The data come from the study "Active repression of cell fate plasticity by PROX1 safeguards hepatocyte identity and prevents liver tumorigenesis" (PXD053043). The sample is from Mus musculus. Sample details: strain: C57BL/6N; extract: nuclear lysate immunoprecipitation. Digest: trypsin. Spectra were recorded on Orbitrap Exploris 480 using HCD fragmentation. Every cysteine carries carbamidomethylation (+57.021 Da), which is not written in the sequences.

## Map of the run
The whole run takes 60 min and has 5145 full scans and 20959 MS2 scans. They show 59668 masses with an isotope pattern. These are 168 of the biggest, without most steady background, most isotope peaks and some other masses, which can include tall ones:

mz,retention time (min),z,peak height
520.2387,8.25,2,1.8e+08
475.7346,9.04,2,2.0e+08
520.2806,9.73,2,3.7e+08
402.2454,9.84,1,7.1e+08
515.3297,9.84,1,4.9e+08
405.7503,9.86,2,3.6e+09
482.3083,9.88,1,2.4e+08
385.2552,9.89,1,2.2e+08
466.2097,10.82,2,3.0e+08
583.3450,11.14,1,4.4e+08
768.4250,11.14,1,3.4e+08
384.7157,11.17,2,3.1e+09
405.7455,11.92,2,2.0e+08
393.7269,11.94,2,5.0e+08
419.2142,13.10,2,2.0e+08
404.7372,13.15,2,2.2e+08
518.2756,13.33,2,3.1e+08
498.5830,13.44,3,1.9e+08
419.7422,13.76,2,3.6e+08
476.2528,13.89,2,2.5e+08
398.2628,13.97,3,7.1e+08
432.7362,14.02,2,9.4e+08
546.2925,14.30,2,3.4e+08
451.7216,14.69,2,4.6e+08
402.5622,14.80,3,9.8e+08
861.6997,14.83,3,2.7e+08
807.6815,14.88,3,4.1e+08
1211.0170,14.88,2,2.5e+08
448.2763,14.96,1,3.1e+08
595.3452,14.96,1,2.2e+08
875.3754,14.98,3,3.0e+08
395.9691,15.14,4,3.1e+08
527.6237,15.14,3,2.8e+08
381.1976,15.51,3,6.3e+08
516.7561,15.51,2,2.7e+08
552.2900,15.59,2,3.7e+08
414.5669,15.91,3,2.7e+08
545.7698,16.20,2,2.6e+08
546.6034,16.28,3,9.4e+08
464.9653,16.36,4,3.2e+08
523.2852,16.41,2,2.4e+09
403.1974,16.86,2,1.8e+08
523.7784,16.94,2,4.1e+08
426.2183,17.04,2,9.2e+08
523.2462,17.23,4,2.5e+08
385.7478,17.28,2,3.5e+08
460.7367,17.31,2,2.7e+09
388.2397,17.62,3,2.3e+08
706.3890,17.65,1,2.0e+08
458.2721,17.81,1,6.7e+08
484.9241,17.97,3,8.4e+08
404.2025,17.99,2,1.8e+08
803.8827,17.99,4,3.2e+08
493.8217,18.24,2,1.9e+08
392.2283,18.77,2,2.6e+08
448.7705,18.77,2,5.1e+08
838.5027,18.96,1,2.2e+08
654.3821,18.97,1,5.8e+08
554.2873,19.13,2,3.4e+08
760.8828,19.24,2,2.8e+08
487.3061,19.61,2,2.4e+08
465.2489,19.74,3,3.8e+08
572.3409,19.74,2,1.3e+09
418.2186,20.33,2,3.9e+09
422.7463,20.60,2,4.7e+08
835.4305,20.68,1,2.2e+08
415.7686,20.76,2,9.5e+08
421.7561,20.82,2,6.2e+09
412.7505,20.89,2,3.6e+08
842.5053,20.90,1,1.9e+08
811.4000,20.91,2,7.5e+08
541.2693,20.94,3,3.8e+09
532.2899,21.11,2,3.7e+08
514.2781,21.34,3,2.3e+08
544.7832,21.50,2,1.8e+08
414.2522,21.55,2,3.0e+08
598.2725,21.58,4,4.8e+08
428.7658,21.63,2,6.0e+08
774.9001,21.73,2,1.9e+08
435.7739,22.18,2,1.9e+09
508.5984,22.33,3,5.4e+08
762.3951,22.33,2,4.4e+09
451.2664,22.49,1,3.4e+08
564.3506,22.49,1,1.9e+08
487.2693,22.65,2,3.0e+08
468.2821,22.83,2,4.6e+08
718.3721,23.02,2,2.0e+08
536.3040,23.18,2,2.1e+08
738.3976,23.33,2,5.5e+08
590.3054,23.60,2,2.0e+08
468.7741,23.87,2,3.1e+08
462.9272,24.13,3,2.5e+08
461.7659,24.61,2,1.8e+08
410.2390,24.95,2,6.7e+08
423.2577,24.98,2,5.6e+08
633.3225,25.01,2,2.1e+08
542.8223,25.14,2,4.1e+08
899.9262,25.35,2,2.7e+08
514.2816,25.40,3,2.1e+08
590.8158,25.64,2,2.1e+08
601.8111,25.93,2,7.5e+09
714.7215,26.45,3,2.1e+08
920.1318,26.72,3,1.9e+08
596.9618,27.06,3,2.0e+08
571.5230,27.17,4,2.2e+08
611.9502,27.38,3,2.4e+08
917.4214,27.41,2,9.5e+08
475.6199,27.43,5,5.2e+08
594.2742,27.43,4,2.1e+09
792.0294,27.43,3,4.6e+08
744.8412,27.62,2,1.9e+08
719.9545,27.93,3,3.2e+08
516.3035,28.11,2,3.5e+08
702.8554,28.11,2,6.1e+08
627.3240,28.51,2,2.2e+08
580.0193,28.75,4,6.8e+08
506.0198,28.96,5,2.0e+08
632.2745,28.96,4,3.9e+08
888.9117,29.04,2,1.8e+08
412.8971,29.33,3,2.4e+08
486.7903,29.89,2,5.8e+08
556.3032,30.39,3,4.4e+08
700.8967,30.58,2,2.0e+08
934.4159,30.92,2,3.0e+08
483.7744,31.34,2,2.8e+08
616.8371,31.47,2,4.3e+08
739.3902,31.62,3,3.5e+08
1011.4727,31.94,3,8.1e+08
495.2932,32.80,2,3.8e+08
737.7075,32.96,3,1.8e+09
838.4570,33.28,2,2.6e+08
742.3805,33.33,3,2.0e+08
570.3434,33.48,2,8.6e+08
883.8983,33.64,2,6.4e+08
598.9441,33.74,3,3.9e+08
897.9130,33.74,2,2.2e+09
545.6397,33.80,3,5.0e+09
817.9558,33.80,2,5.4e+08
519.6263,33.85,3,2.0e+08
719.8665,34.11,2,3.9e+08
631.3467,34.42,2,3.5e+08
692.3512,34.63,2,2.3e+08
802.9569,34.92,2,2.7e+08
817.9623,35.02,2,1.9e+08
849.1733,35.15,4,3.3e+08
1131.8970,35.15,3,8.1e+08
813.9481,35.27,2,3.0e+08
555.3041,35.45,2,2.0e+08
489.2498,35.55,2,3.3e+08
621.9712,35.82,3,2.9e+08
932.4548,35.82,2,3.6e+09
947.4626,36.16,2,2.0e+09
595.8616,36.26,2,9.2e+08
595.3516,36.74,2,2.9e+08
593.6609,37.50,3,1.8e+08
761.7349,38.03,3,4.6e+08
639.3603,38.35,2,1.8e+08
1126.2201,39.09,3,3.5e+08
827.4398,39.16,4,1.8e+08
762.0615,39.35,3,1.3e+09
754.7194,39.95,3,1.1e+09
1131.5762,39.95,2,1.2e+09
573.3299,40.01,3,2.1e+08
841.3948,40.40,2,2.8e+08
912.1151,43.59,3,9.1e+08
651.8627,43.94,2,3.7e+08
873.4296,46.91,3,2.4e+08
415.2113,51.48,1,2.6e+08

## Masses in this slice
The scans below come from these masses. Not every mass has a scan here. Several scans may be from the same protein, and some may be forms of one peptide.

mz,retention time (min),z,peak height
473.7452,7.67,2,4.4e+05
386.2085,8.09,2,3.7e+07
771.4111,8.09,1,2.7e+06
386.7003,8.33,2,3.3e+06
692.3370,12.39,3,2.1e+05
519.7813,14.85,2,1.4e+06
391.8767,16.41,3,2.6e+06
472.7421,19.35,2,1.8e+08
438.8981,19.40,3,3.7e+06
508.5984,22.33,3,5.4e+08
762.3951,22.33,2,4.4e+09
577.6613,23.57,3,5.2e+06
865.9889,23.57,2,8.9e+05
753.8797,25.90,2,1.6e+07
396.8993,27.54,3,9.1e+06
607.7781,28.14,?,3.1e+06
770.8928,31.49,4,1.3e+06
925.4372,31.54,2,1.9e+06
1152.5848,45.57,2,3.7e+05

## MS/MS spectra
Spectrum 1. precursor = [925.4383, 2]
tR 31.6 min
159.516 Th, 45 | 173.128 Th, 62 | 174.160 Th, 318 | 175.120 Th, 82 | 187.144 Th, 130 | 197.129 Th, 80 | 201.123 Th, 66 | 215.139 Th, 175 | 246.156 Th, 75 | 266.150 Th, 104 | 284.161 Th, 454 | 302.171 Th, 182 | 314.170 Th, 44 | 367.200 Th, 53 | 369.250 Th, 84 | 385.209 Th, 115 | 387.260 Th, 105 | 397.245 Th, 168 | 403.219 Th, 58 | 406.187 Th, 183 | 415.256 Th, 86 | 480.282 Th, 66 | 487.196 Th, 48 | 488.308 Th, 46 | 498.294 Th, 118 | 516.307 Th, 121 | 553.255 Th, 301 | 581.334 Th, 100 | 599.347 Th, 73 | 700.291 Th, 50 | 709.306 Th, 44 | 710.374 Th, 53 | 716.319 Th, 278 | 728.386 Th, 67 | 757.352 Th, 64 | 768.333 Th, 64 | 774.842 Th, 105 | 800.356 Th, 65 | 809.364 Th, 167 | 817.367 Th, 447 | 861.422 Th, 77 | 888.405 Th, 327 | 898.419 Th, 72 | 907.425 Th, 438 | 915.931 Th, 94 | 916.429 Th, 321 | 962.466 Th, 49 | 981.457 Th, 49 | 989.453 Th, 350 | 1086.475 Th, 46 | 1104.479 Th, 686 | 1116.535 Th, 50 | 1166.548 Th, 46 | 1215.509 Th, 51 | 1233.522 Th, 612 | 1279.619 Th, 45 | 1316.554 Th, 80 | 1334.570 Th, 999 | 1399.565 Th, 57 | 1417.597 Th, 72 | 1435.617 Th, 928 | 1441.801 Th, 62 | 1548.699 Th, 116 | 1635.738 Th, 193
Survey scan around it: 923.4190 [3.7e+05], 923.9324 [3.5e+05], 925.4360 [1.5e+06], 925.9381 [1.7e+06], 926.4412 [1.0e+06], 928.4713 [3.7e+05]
Best match: ITTVTDVDTATYYCAR
Estimated probability: 45%
Alternative assignments: ITTVDTVDTATYYCAR [30%]
Two adjacent residues could be the other way round.
What each peak is under the best match:
175.120,y1
187.144,a2
197.129,b2-H2O
215.139,b2
246.156,y2
284.161,int(TTV-H2O)
302.171,int(TTV)
387.260,a4
397.245,b4-H2O
403.219,int(TTVT)
406.187,y3
415.256,b4
488.308,a5
498.294,b5-H2O
516.307,b5
709.306,y12-H2O++
809.364,y14-H2O++
916.429,parent-H2O++
1316.554,y11-H2O
1334.570,y11
1417.597,y12-H2O
1435.617,y12
1635.738,y14

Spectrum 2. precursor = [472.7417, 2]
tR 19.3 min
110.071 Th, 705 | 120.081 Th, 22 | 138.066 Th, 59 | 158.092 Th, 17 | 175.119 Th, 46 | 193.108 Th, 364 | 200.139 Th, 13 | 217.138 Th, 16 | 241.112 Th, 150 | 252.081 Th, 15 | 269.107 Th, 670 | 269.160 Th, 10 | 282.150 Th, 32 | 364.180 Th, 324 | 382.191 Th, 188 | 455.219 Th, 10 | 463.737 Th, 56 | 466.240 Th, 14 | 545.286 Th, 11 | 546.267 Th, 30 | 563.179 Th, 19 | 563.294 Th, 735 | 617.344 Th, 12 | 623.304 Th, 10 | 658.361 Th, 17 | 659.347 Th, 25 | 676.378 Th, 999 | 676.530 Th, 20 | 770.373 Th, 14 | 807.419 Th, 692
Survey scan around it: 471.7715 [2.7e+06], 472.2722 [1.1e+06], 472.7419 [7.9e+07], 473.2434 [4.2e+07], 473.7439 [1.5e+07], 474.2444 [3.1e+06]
Best match: HMLPSGFR
Estimated probability: 99%
Alternative assignments: n/a
What each peak is:
110.071,imm. H
120.081,imm. F
158.092,y1-NH3
175.119,y1
241.112,a2
269.107,b2
282.150,y5++
364.180,b3-H2O
382.191,b3
463.737,parent-H2O++
466.240,y4
545.286,y5-H2O
546.267,y5-NH3
563.294,y5
658.361,y6-H2O
659.347,y6-NH3
676.378,y6
770.373,b7
807.419,y7

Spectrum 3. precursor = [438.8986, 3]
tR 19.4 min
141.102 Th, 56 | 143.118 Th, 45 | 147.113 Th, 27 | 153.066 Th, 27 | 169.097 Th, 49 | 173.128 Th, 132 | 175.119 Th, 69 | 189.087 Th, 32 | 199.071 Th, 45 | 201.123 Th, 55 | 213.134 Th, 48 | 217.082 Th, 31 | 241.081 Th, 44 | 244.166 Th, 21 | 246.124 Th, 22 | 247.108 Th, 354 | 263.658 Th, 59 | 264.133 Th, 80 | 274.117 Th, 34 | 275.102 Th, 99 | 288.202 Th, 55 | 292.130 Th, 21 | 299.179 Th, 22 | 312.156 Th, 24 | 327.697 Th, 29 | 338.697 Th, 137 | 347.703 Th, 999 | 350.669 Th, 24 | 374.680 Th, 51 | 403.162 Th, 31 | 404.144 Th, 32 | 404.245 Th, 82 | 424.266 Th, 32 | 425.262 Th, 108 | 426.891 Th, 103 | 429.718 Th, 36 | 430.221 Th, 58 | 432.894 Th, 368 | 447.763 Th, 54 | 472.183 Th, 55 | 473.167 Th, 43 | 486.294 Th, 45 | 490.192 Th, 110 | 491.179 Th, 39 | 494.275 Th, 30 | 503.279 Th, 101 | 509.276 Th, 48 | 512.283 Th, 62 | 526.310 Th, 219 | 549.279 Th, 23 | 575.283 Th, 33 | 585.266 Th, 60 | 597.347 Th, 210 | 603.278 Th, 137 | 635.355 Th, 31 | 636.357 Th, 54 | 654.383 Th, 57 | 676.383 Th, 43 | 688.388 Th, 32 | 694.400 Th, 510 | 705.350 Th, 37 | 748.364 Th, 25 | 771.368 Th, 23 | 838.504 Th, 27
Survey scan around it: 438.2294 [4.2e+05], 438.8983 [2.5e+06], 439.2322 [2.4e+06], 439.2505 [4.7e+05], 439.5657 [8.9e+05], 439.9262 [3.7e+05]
Best match: QYESLPATHIR
Estimated probability: 99%
Alternative assignments: n/a
What each peak is:
141.102,int(PA-CO)
169.097,int(PA)
173.128,int(SL-CO)
175.119,y1
189.087,int(ES-CO)
199.071,int(ES-H2O)
201.123,int(SL)
213.134,y3++
217.082,int(ES)
263.658,y4++
264.133,a2
274.117,b2-H2O
275.102,b2-NH3
288.202,y2
292.130,b2
299.179,y5++
338.697,y6-H2O++
347.703,y6++
403.162,b3-H2O
404.144,b3-NH3
404.245,y7++
425.262,y3
432.894,parent-H2O+++
447.763,y8++
490.192,b4-H2O
491.179,b4-NH3
503.279,y9-H2O++
512.283,y9++
526.310,y4
597.347,y5
603.278,b5-H2O
676.383,y6-H2O
694.400,y6
771.368,b7-H2O

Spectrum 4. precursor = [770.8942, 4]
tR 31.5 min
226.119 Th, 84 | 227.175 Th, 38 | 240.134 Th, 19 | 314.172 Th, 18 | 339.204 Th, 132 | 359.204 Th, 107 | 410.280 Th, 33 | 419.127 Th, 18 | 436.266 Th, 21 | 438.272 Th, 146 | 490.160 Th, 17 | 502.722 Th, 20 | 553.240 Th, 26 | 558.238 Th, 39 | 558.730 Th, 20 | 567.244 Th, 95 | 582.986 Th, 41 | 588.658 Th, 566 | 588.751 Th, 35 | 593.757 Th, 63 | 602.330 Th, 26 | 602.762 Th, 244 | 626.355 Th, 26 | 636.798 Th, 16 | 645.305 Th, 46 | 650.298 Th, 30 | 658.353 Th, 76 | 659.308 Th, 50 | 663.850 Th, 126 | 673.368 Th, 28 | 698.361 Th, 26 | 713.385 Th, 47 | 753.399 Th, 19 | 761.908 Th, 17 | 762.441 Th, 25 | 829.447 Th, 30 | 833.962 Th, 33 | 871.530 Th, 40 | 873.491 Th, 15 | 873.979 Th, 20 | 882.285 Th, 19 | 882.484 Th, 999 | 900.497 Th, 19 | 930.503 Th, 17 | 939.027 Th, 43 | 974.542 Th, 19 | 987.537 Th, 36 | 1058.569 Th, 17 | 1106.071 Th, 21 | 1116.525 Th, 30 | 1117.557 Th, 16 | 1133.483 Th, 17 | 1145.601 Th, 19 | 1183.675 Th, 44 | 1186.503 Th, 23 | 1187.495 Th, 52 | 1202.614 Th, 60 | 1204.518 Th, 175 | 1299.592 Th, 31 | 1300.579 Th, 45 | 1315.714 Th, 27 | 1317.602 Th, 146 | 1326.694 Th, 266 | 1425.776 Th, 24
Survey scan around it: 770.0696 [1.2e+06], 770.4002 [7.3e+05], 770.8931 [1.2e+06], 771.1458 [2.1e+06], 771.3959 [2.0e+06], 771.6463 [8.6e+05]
Best match: QKVTEECEEAIPQLVPIGETPDKENVK
Estimated probability: 90%
Alternative assignments: n/a
What each peak is:
226.119,int(PQ)
240.134,b2-NH3
314.172,int(EAI)
339.204,b3-NH3
419.127,int(EEC)
438.272,int(PQLV)
490.160,int(CEEA)
502.722,b8++
558.238,b9-H2O++
558.730,b9-NH3++
567.244,b9++
588.658,y16+++
593.757,b10-H2O++
602.762,b10++
626.355,y17+++
650.298,b11-H2O++
659.308,b11++
663.850,y12++
713.385,y13++
829.447,y7
833.962,y15++
873.979,y16-NH3++
882.484,y16++
939.027,y17++
974.542,y18++
1117.557,b20-H2O++
1133.483,b9
1186.503,b10-H2O
1187.495,b10-NH3
1204.518,b10
1299.592,b11-H2O
1300.579,b11-NH3
1317.602,b11
1326.694,y12
1425.776,y13

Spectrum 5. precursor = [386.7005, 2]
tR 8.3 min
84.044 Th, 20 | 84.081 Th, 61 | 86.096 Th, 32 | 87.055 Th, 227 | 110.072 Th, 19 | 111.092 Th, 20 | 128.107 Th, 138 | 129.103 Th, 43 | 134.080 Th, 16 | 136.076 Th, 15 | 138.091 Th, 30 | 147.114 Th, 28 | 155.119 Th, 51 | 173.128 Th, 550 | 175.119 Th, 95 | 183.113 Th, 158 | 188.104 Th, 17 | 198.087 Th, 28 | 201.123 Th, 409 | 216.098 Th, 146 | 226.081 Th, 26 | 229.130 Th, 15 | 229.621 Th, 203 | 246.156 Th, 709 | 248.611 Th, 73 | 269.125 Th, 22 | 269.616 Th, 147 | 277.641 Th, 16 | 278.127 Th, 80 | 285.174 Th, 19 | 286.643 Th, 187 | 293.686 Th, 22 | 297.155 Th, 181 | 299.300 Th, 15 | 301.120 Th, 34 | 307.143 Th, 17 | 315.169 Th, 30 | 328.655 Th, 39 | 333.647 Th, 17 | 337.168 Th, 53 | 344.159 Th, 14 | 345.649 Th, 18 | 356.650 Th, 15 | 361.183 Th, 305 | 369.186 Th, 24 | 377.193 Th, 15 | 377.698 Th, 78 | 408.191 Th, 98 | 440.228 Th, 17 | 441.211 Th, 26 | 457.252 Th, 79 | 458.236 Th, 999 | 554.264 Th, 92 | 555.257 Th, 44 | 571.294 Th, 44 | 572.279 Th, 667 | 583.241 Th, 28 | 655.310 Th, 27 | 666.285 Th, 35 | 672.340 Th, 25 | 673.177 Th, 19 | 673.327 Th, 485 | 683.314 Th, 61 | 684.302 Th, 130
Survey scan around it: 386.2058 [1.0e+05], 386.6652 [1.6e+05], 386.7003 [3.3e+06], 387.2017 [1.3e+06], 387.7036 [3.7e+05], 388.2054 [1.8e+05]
Best match: VTNPN(deam)AR
Estimated probability: 99%
Alternative assignments: n/a
What each peak is:
87.055,imm. N
173.128,a2
175.119,y1
183.113,b2-H2O
188.104,int(TN-CO)
198.087,int(TN-H2O)
201.123,b2
216.098,int(TN)
229.130,y2-NH3
229.621,y4++
246.156,y2
278.127,y5-NH3++
286.643,y5++
297.155,b3-H2O
315.169,b3
328.655,y6-NH3++
337.168,y6++
344.159,y3-NH3
361.183,y3
377.698,parent-H2O++
440.228,y4-H2O
441.211,y4-NH3
458.236,y4
555.257,y5-NH3
572.279,y5
655.310,y6-H2O
673.327,y6

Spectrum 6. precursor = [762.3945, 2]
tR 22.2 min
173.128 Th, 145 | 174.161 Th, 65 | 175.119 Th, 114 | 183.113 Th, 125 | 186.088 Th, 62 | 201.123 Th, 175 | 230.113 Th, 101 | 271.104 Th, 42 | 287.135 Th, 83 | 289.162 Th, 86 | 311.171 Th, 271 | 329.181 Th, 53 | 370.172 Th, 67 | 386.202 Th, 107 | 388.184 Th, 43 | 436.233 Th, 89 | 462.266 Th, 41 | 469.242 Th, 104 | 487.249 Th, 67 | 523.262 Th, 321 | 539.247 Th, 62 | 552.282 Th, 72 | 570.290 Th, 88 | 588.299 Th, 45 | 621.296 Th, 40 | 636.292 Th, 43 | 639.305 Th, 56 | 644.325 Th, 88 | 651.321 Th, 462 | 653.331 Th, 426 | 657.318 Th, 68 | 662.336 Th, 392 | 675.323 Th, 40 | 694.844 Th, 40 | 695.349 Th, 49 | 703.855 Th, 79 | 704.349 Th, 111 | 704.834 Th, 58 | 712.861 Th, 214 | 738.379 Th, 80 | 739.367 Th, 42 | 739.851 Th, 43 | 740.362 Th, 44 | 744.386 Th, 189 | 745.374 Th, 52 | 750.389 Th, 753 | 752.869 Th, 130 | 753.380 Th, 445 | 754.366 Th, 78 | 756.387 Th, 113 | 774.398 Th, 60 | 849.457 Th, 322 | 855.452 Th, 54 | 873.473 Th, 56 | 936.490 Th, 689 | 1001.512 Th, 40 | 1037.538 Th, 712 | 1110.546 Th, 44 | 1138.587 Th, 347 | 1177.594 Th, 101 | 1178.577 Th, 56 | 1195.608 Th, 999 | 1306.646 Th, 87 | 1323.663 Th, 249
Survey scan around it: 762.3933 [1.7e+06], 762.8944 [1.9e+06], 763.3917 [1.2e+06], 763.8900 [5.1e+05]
Best match: VTQGTTSVVQSFNR
Estimated probability: 99%
Alternative assignments: n/a
What each peak is:
173.128,a2
175.119,y1
183.113,b2-H2O
186.088,int(QG)
201.123,b2
230.113,int(TQ)
287.135,int(TQG)
289.162,y2
311.171,b3-H2O
329.181,b3
386.202,b4
388.184,int(TQGT)
436.233,y3
469.242,b5-H2O
487.249,b5
523.262,y4
570.290,b6-H2O
588.299,b6
651.321,y5
653.331,y12-H2O++
657.318,b7-H2O
662.336,y12++
703.855,y13-H2O++
704.349,y13-NH3++
712.861,y13++
750.389,y6
756.387,b8-H2O
774.398,b8
849.457,y7
855.452,b9-H2O
873.473,b9
936.490,y8
1037.538,y9
1138.587,y10
1177.594,y11-H2O
1178.577,y11-NH3
1195.608,y11
1306.646,y12-NH3
1323.663,y12

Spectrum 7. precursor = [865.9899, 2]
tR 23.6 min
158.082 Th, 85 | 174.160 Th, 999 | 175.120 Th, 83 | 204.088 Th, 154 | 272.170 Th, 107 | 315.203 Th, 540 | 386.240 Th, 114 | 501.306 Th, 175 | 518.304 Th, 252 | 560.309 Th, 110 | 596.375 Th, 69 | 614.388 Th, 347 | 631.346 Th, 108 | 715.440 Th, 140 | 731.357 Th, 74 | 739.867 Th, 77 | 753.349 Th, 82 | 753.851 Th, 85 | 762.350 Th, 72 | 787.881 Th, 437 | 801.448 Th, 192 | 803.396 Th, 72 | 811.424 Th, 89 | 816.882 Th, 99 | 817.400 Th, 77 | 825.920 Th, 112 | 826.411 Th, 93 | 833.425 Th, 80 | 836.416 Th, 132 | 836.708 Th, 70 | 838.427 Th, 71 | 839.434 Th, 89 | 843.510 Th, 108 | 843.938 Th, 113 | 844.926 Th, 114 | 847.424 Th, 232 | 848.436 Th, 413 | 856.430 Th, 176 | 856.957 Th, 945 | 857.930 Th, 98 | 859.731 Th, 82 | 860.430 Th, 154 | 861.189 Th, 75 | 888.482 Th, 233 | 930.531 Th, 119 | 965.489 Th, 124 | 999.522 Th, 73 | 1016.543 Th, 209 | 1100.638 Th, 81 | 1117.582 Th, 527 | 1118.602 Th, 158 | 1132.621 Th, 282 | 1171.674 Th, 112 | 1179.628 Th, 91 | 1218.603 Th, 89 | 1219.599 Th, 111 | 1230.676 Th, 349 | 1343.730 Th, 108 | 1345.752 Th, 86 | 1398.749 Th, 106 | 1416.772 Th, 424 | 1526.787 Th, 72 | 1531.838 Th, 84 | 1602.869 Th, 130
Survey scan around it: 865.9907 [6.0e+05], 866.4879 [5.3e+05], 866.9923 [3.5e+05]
Best match: KATSLLTQSGLASSAPAK
Estimated probability: 99%
Alternative assignments: n/a
What each peak is:
315.203,y3
386.240,y4
501.306,b5
560.309,y6
596.375,b6-H2O
614.388,b6
631.346,y7
715.440,b7
801.448,y9
843.510,b8
888.482,y10
930.531,b9
999.522,y11-NH3
1016.543,y11
1100.638,b11
1117.582,y12
1171.674,b12
1230.676,y13
1345.752,b14
1398.749,b15-H2O
1416.772,b15
1531.838,y16
1602.869,y17

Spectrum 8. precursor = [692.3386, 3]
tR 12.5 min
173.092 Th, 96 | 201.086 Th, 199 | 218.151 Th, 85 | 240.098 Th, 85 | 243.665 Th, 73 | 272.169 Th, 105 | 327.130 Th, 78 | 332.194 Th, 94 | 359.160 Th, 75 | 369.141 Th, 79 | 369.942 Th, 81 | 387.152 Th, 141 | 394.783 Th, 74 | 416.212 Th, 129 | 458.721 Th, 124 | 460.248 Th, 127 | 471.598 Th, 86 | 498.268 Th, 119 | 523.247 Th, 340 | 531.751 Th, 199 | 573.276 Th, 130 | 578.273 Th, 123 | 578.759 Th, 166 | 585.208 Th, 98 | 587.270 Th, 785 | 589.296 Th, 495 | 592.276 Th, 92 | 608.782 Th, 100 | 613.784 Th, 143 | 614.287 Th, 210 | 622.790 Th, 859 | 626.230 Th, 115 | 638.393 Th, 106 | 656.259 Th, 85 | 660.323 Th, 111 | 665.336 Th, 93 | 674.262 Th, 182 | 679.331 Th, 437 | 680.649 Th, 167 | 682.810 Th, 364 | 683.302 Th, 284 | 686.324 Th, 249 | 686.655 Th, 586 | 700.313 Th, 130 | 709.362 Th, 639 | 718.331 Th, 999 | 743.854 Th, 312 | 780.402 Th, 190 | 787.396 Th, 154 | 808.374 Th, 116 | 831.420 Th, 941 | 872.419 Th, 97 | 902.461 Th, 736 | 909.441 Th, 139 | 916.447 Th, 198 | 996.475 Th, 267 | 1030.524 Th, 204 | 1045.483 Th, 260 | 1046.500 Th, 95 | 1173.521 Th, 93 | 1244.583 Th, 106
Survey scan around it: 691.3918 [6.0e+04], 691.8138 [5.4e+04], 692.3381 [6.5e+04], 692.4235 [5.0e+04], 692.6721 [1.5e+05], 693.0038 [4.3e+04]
Best match: KKEENSAEEQALEEQNAK
Estimated probability: 99%
Alternative assignments: n/a
What each peak is:
218.151,y2
332.194,y3
416.212,y7++
458.721,b8++
460.248,y4
523.247,b9++
578.273,b10-H2O++
578.759,b10-NH3++
587.270,b10++
589.296,y5
613.784,b11-H2O++
614.287,b11-NH3++
622.790,b11++
679.331,b12++
686.324,parent-H2O+++
686.655,parent-NH3+++
700.313,y6-H2O
718.331,y6
743.854,b13++
787.396,b7
808.374,b14++
831.420,y7
872.419,b15++
902.461,y8
916.447,b8
1030.524,y9
1045.483,b9
1173.521,b10
1244.583,b11
Probably mixed in: AEGESEAPNPEPR [z=2] - b2 201.086, b4 387.152, y4 498.268, b7 674.262, y6 709.362, y7 780.402, y8 909.441, y9 996.475

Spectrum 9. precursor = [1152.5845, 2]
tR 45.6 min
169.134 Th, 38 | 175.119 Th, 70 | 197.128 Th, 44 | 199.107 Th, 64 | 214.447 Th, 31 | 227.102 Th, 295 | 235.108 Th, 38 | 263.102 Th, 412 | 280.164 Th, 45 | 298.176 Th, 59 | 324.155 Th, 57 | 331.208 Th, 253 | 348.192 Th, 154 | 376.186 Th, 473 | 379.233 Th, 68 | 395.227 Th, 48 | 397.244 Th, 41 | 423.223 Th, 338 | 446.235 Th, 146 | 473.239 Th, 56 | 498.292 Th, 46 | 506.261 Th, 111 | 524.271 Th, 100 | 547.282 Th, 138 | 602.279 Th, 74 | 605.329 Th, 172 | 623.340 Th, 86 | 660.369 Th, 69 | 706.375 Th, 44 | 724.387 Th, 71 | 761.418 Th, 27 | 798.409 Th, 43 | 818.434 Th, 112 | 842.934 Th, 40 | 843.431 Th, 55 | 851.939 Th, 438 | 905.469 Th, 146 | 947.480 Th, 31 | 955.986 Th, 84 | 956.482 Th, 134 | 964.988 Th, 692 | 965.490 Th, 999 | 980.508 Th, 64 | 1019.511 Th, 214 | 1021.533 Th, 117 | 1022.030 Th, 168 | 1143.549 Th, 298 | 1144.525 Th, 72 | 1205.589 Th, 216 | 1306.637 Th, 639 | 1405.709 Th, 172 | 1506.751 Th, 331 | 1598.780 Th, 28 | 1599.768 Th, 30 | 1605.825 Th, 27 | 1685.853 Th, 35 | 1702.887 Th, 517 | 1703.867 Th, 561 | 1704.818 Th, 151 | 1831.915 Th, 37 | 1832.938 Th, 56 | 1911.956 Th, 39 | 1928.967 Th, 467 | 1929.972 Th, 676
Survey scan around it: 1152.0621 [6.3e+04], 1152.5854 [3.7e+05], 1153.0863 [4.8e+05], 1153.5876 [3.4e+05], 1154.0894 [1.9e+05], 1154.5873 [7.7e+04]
Best match: unknown

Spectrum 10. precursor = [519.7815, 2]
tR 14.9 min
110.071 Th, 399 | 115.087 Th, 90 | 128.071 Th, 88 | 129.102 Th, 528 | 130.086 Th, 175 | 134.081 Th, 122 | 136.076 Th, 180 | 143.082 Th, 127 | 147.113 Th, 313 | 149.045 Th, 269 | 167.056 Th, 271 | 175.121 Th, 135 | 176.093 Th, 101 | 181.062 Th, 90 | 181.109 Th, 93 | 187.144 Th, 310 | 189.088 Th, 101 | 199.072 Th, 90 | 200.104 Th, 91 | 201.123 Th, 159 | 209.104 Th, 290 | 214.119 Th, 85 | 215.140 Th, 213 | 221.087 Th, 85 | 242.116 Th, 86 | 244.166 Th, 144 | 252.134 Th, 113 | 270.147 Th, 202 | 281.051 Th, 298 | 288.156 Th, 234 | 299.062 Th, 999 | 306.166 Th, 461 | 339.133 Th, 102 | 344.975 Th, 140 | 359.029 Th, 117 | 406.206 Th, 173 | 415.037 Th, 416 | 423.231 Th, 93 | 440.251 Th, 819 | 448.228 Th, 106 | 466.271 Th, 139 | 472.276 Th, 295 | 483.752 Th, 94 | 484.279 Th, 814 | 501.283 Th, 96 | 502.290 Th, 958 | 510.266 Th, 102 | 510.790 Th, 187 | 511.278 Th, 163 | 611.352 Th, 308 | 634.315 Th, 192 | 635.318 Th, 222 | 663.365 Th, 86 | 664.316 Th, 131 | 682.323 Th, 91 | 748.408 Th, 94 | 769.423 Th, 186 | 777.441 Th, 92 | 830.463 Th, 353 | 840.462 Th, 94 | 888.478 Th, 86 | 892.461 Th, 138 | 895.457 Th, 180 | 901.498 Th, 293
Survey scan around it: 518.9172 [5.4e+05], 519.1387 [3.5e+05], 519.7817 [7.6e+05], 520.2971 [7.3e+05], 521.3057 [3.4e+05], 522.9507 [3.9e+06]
Best match: HAELSGSPLK
Estimated probability: 90%
Alternative assignments: n/a
What each peak is:
110.071,imm. H
129.102,y1-H2O
130.086,y1-NH3
147.113,y1
181.109,a2
209.104,b2
242.116,int(GSP)
484.279,y5-NH3
682.323,b7
830.463,y8
892.461,b9
901.498,y9

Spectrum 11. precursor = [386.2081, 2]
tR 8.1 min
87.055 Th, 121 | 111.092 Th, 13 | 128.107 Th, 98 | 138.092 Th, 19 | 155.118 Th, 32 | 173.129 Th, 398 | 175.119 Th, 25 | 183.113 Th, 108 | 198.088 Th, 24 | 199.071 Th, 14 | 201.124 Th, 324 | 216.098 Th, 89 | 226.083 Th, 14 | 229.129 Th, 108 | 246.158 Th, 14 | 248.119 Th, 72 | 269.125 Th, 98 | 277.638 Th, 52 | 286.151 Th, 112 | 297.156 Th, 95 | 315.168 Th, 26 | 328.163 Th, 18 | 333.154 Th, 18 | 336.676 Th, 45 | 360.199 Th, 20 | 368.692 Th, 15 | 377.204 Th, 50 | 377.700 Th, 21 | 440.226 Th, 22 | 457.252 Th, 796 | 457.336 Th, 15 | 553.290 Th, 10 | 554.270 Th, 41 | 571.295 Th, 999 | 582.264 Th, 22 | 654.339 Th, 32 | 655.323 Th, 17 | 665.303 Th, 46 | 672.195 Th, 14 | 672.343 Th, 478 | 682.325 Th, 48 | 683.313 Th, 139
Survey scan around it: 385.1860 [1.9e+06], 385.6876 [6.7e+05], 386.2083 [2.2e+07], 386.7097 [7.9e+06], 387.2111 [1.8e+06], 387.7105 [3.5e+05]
Compared with scan 5, the neutral mass is about 0.98 Da lighter. The peaks in common include that scan's b2, b3, y1 and y2. Shifted by that mass, divided by the ion's charge: scan 5's y3 to 360.199, y4 to 457.252, y4++ to 229.129, y5 to 571.295, y5++ to 286.151.
Best match: VTNPNAR
Estimated probability: 99%
Alternative assignments: n/a
What each peak is:
87.055,imm. N
173.129,a2
175.119,y1
183.113,b2-H2O
198.088,int(TN-H2O)
201.124,b2
216.098,int(TN)
229.129,y4++
246.158,y2
277.638,y5-NH3++
286.151,y5++
297.156,b3-H2O
315.168,b3
328.163,y6-NH3++
336.676,y6++
360.199,y3
377.204,parent-H2O++
377.700,parent-NH3++
440.226,y4-NH3
457.252,y4
554.270,y5-NH3
571.295,y5
655.323,y6-NH3
672.343,y6

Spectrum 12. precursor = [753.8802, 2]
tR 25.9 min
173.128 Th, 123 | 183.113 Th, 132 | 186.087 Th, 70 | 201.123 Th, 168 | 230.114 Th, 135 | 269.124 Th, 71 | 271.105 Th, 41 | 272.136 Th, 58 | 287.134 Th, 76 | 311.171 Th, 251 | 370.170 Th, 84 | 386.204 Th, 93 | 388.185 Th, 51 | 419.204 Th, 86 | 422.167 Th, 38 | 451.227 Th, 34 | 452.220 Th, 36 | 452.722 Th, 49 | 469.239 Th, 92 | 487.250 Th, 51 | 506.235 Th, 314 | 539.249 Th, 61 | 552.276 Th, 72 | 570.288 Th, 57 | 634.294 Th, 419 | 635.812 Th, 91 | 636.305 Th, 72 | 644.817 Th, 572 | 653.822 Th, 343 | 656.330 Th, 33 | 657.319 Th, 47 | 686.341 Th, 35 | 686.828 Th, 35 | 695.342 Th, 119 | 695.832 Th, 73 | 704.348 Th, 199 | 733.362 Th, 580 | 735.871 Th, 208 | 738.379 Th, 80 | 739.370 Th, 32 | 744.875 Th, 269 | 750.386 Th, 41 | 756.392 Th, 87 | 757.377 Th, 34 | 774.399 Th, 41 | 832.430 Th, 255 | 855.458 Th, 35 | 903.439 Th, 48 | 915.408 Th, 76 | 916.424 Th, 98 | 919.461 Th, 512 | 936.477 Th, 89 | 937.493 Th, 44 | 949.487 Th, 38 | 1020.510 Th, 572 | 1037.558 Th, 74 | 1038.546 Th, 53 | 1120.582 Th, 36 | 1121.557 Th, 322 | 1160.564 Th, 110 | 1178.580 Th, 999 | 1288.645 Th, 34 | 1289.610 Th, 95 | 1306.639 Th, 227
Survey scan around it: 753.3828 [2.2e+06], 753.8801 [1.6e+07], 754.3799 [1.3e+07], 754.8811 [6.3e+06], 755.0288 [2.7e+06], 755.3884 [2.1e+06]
Relative to scan 6, this peptide measures about 17.03 Da lighter. Recurring here: that scan's b2, b4, b5 and b8. Shifted by that mass: scan 6's y2 to 272.136, y3 to 419.204, y4 to 506.235, y5 to 634.294, y6 to 733.362.
Best match: VTQGTTSVVQSFN(-nh3)R
Estimated probability: 70%
Alternative assignments: n/a
What each peak is:
173.128,a2
183.113,b2-H2O
186.087,int(QG)
201.123,b2
230.114,int(TQ)
269.124,int(TQG-H2O)
272.136,y2
287.134,int(TQG)
311.171,b3-H2O
386.204,b4
388.185,int(TQGT)
419.204,y3
451.227,y8-H2O++
469.239,b5-H2O
487.250,b5
506.235,y4
552.276,y10-H2O++
570.288,b6-H2O
634.294,y5
644.817,y12-H2O++
653.822,y12++
657.319,b7-H2O
695.342,y13-H2O++
695.832,y13-NH3++
704.348,y13++
733.362,y6
744.875,parent-H2O++
756.392,b8-H2O
757.377,b8-NH3
774.399,b8
832.430,y7
855.458,b9-H2O
919.461,y8
1020.510,y9
1121.557,y10
1160.564,y11-H2O
1178.580,y11
1289.610,y12-NH3
1306.639,y12

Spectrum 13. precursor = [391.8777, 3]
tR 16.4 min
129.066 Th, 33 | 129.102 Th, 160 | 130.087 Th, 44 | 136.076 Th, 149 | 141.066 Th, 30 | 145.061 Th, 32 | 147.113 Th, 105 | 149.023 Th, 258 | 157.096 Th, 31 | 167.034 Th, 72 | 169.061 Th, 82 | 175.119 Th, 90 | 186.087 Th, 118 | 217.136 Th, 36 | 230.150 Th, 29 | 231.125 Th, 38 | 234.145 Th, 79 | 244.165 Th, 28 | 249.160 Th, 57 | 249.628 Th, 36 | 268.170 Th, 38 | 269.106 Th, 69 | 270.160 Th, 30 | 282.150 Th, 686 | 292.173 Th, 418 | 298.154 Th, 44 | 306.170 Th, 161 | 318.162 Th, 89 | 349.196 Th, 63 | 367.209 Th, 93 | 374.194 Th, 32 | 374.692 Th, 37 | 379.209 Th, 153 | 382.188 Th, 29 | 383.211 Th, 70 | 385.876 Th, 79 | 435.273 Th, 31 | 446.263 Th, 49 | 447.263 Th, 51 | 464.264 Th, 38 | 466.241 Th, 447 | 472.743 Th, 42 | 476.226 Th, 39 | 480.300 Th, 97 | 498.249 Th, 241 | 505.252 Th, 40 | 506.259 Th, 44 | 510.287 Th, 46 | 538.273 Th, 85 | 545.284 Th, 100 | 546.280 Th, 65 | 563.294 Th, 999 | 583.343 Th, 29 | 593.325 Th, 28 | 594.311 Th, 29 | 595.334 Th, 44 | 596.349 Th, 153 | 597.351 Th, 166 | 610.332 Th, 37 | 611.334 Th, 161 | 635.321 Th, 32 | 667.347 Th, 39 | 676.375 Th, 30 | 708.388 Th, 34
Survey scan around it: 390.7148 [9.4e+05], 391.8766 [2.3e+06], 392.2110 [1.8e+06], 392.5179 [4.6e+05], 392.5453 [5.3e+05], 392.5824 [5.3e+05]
Against scan 2, this peptide measures about 229.14 Da heavier. Shared peaks include scan 2's y1, y4, y5, y5++ and y6. Moved by the same mass: scan 2's b2 to 498.249 (b4 here), b3 to 611.334 (b5 here).
Best match: TKHMLPSGFR
Estimated probability: 99%
Alternative assignments: n/a
What each peak is:
145.061,int(SG)
175.119,y1
230.150,b2
249.628,b4++
269.106,int(HM)
282.150,y5++
306.170,b5++
349.196,b3-H2O
367.209,b3
379.209,y3
382.188,int(HML)
385.876,parent-H2O+++
466.241,y4
472.743,y8++
498.249,b4
510.287,int(KHML)
545.284,y5-H2O
563.294,y5
593.325,b5-H2O
594.311,b5-NH3
611.334,b5
676.375,y6
708.388,b6

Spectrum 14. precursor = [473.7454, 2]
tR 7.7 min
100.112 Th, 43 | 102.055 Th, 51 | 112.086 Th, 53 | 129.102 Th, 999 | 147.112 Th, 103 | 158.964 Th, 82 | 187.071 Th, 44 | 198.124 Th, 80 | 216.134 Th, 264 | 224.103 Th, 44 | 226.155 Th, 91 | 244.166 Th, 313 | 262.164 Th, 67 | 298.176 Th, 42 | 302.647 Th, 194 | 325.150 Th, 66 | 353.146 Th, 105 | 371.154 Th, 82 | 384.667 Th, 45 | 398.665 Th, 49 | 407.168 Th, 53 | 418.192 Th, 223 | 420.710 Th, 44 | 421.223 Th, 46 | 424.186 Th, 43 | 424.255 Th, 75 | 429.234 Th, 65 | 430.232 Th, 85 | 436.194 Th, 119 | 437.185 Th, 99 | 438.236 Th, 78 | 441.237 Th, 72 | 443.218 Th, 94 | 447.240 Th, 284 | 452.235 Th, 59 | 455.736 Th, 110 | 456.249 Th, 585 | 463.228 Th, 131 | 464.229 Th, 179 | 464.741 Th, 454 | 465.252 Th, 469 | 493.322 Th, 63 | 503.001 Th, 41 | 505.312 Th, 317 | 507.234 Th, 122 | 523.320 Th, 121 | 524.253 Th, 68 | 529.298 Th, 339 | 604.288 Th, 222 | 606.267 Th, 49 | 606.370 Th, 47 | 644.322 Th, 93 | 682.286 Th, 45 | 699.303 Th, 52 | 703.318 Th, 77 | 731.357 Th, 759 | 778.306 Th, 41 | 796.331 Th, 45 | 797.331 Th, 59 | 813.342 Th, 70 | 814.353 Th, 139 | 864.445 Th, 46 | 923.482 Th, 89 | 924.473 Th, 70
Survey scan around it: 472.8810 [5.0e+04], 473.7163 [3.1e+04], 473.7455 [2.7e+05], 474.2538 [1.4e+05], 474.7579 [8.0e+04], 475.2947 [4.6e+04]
Best match: SKSDPSTPK
Estimated probability: 99%
Alternative assignments: n/a
What each peak is:
129.102,y1-H2O
147.112,y1
198.124,b2-H2O
216.134,b2
226.155,y2-H2O
244.166,y2
418.192,b4
421.223,y8-H2O++
430.232,y8++
464.741,parent-H2O++
529.298,y5
644.322,y6
703.318,b7
731.357,y7

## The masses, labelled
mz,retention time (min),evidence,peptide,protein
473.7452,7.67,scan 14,SKSDPSTPK,Rsl1d1
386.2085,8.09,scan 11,VTNPNAR,Rpl32
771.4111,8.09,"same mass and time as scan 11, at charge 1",VTNPNAR,Rpl32
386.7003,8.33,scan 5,VTNPN(deam)AR,Rpl32
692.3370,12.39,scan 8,KKEENSAEEQALEEQNAK,Utp3
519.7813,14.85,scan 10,HAELSGSPLK,Mta3
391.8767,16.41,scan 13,TKHMLPSGFR,Rpl32
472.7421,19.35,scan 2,HMLPSGFR,Rpl32
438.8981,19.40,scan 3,QYESLPATHIR,Mta3
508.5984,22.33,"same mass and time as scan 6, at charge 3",VTQGTTSVVQSFNR,-
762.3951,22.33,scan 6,VTQGTTSVVQSFNR,-
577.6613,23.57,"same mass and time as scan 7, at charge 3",KATSLLTQSGLASSAPAK,Rsl1d1
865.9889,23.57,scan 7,KATSLLTQSGLASSAPAK,Rsl1d1
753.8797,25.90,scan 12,VTQGTTSVVQSFN(-nh3)R (uncertain),-
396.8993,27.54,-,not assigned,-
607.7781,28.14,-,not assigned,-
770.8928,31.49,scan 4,QKVTEECEEAIPQLVPIGETPDKENVK,Rsl1d1
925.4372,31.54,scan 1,ITTVTDVDTATYYCAR (only a guess),-
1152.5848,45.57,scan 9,not assigned,-

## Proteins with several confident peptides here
- Scans 2, 5, 11 and 13: 3 peptides of Large ribosomal subunit protein eL32 (Rpl32, P62911). These scans cover residues 66-75 and 122-128 of its 135 residues.
- Scans 3 and 10: 2 peptides of Metastasis-associated protein MTA3 (Mta3, Q924K8). These scans cover residues 96-106 and 510-519 of its 591 residues.
- Scans 4, 7 and 14: 3 peptides of Ribosomal L1 domain-containing protein 1 (Rsl1d1, Q8BVY0). These scans cover residues 308-325, 341-367 and 379-387 of its 452 residues.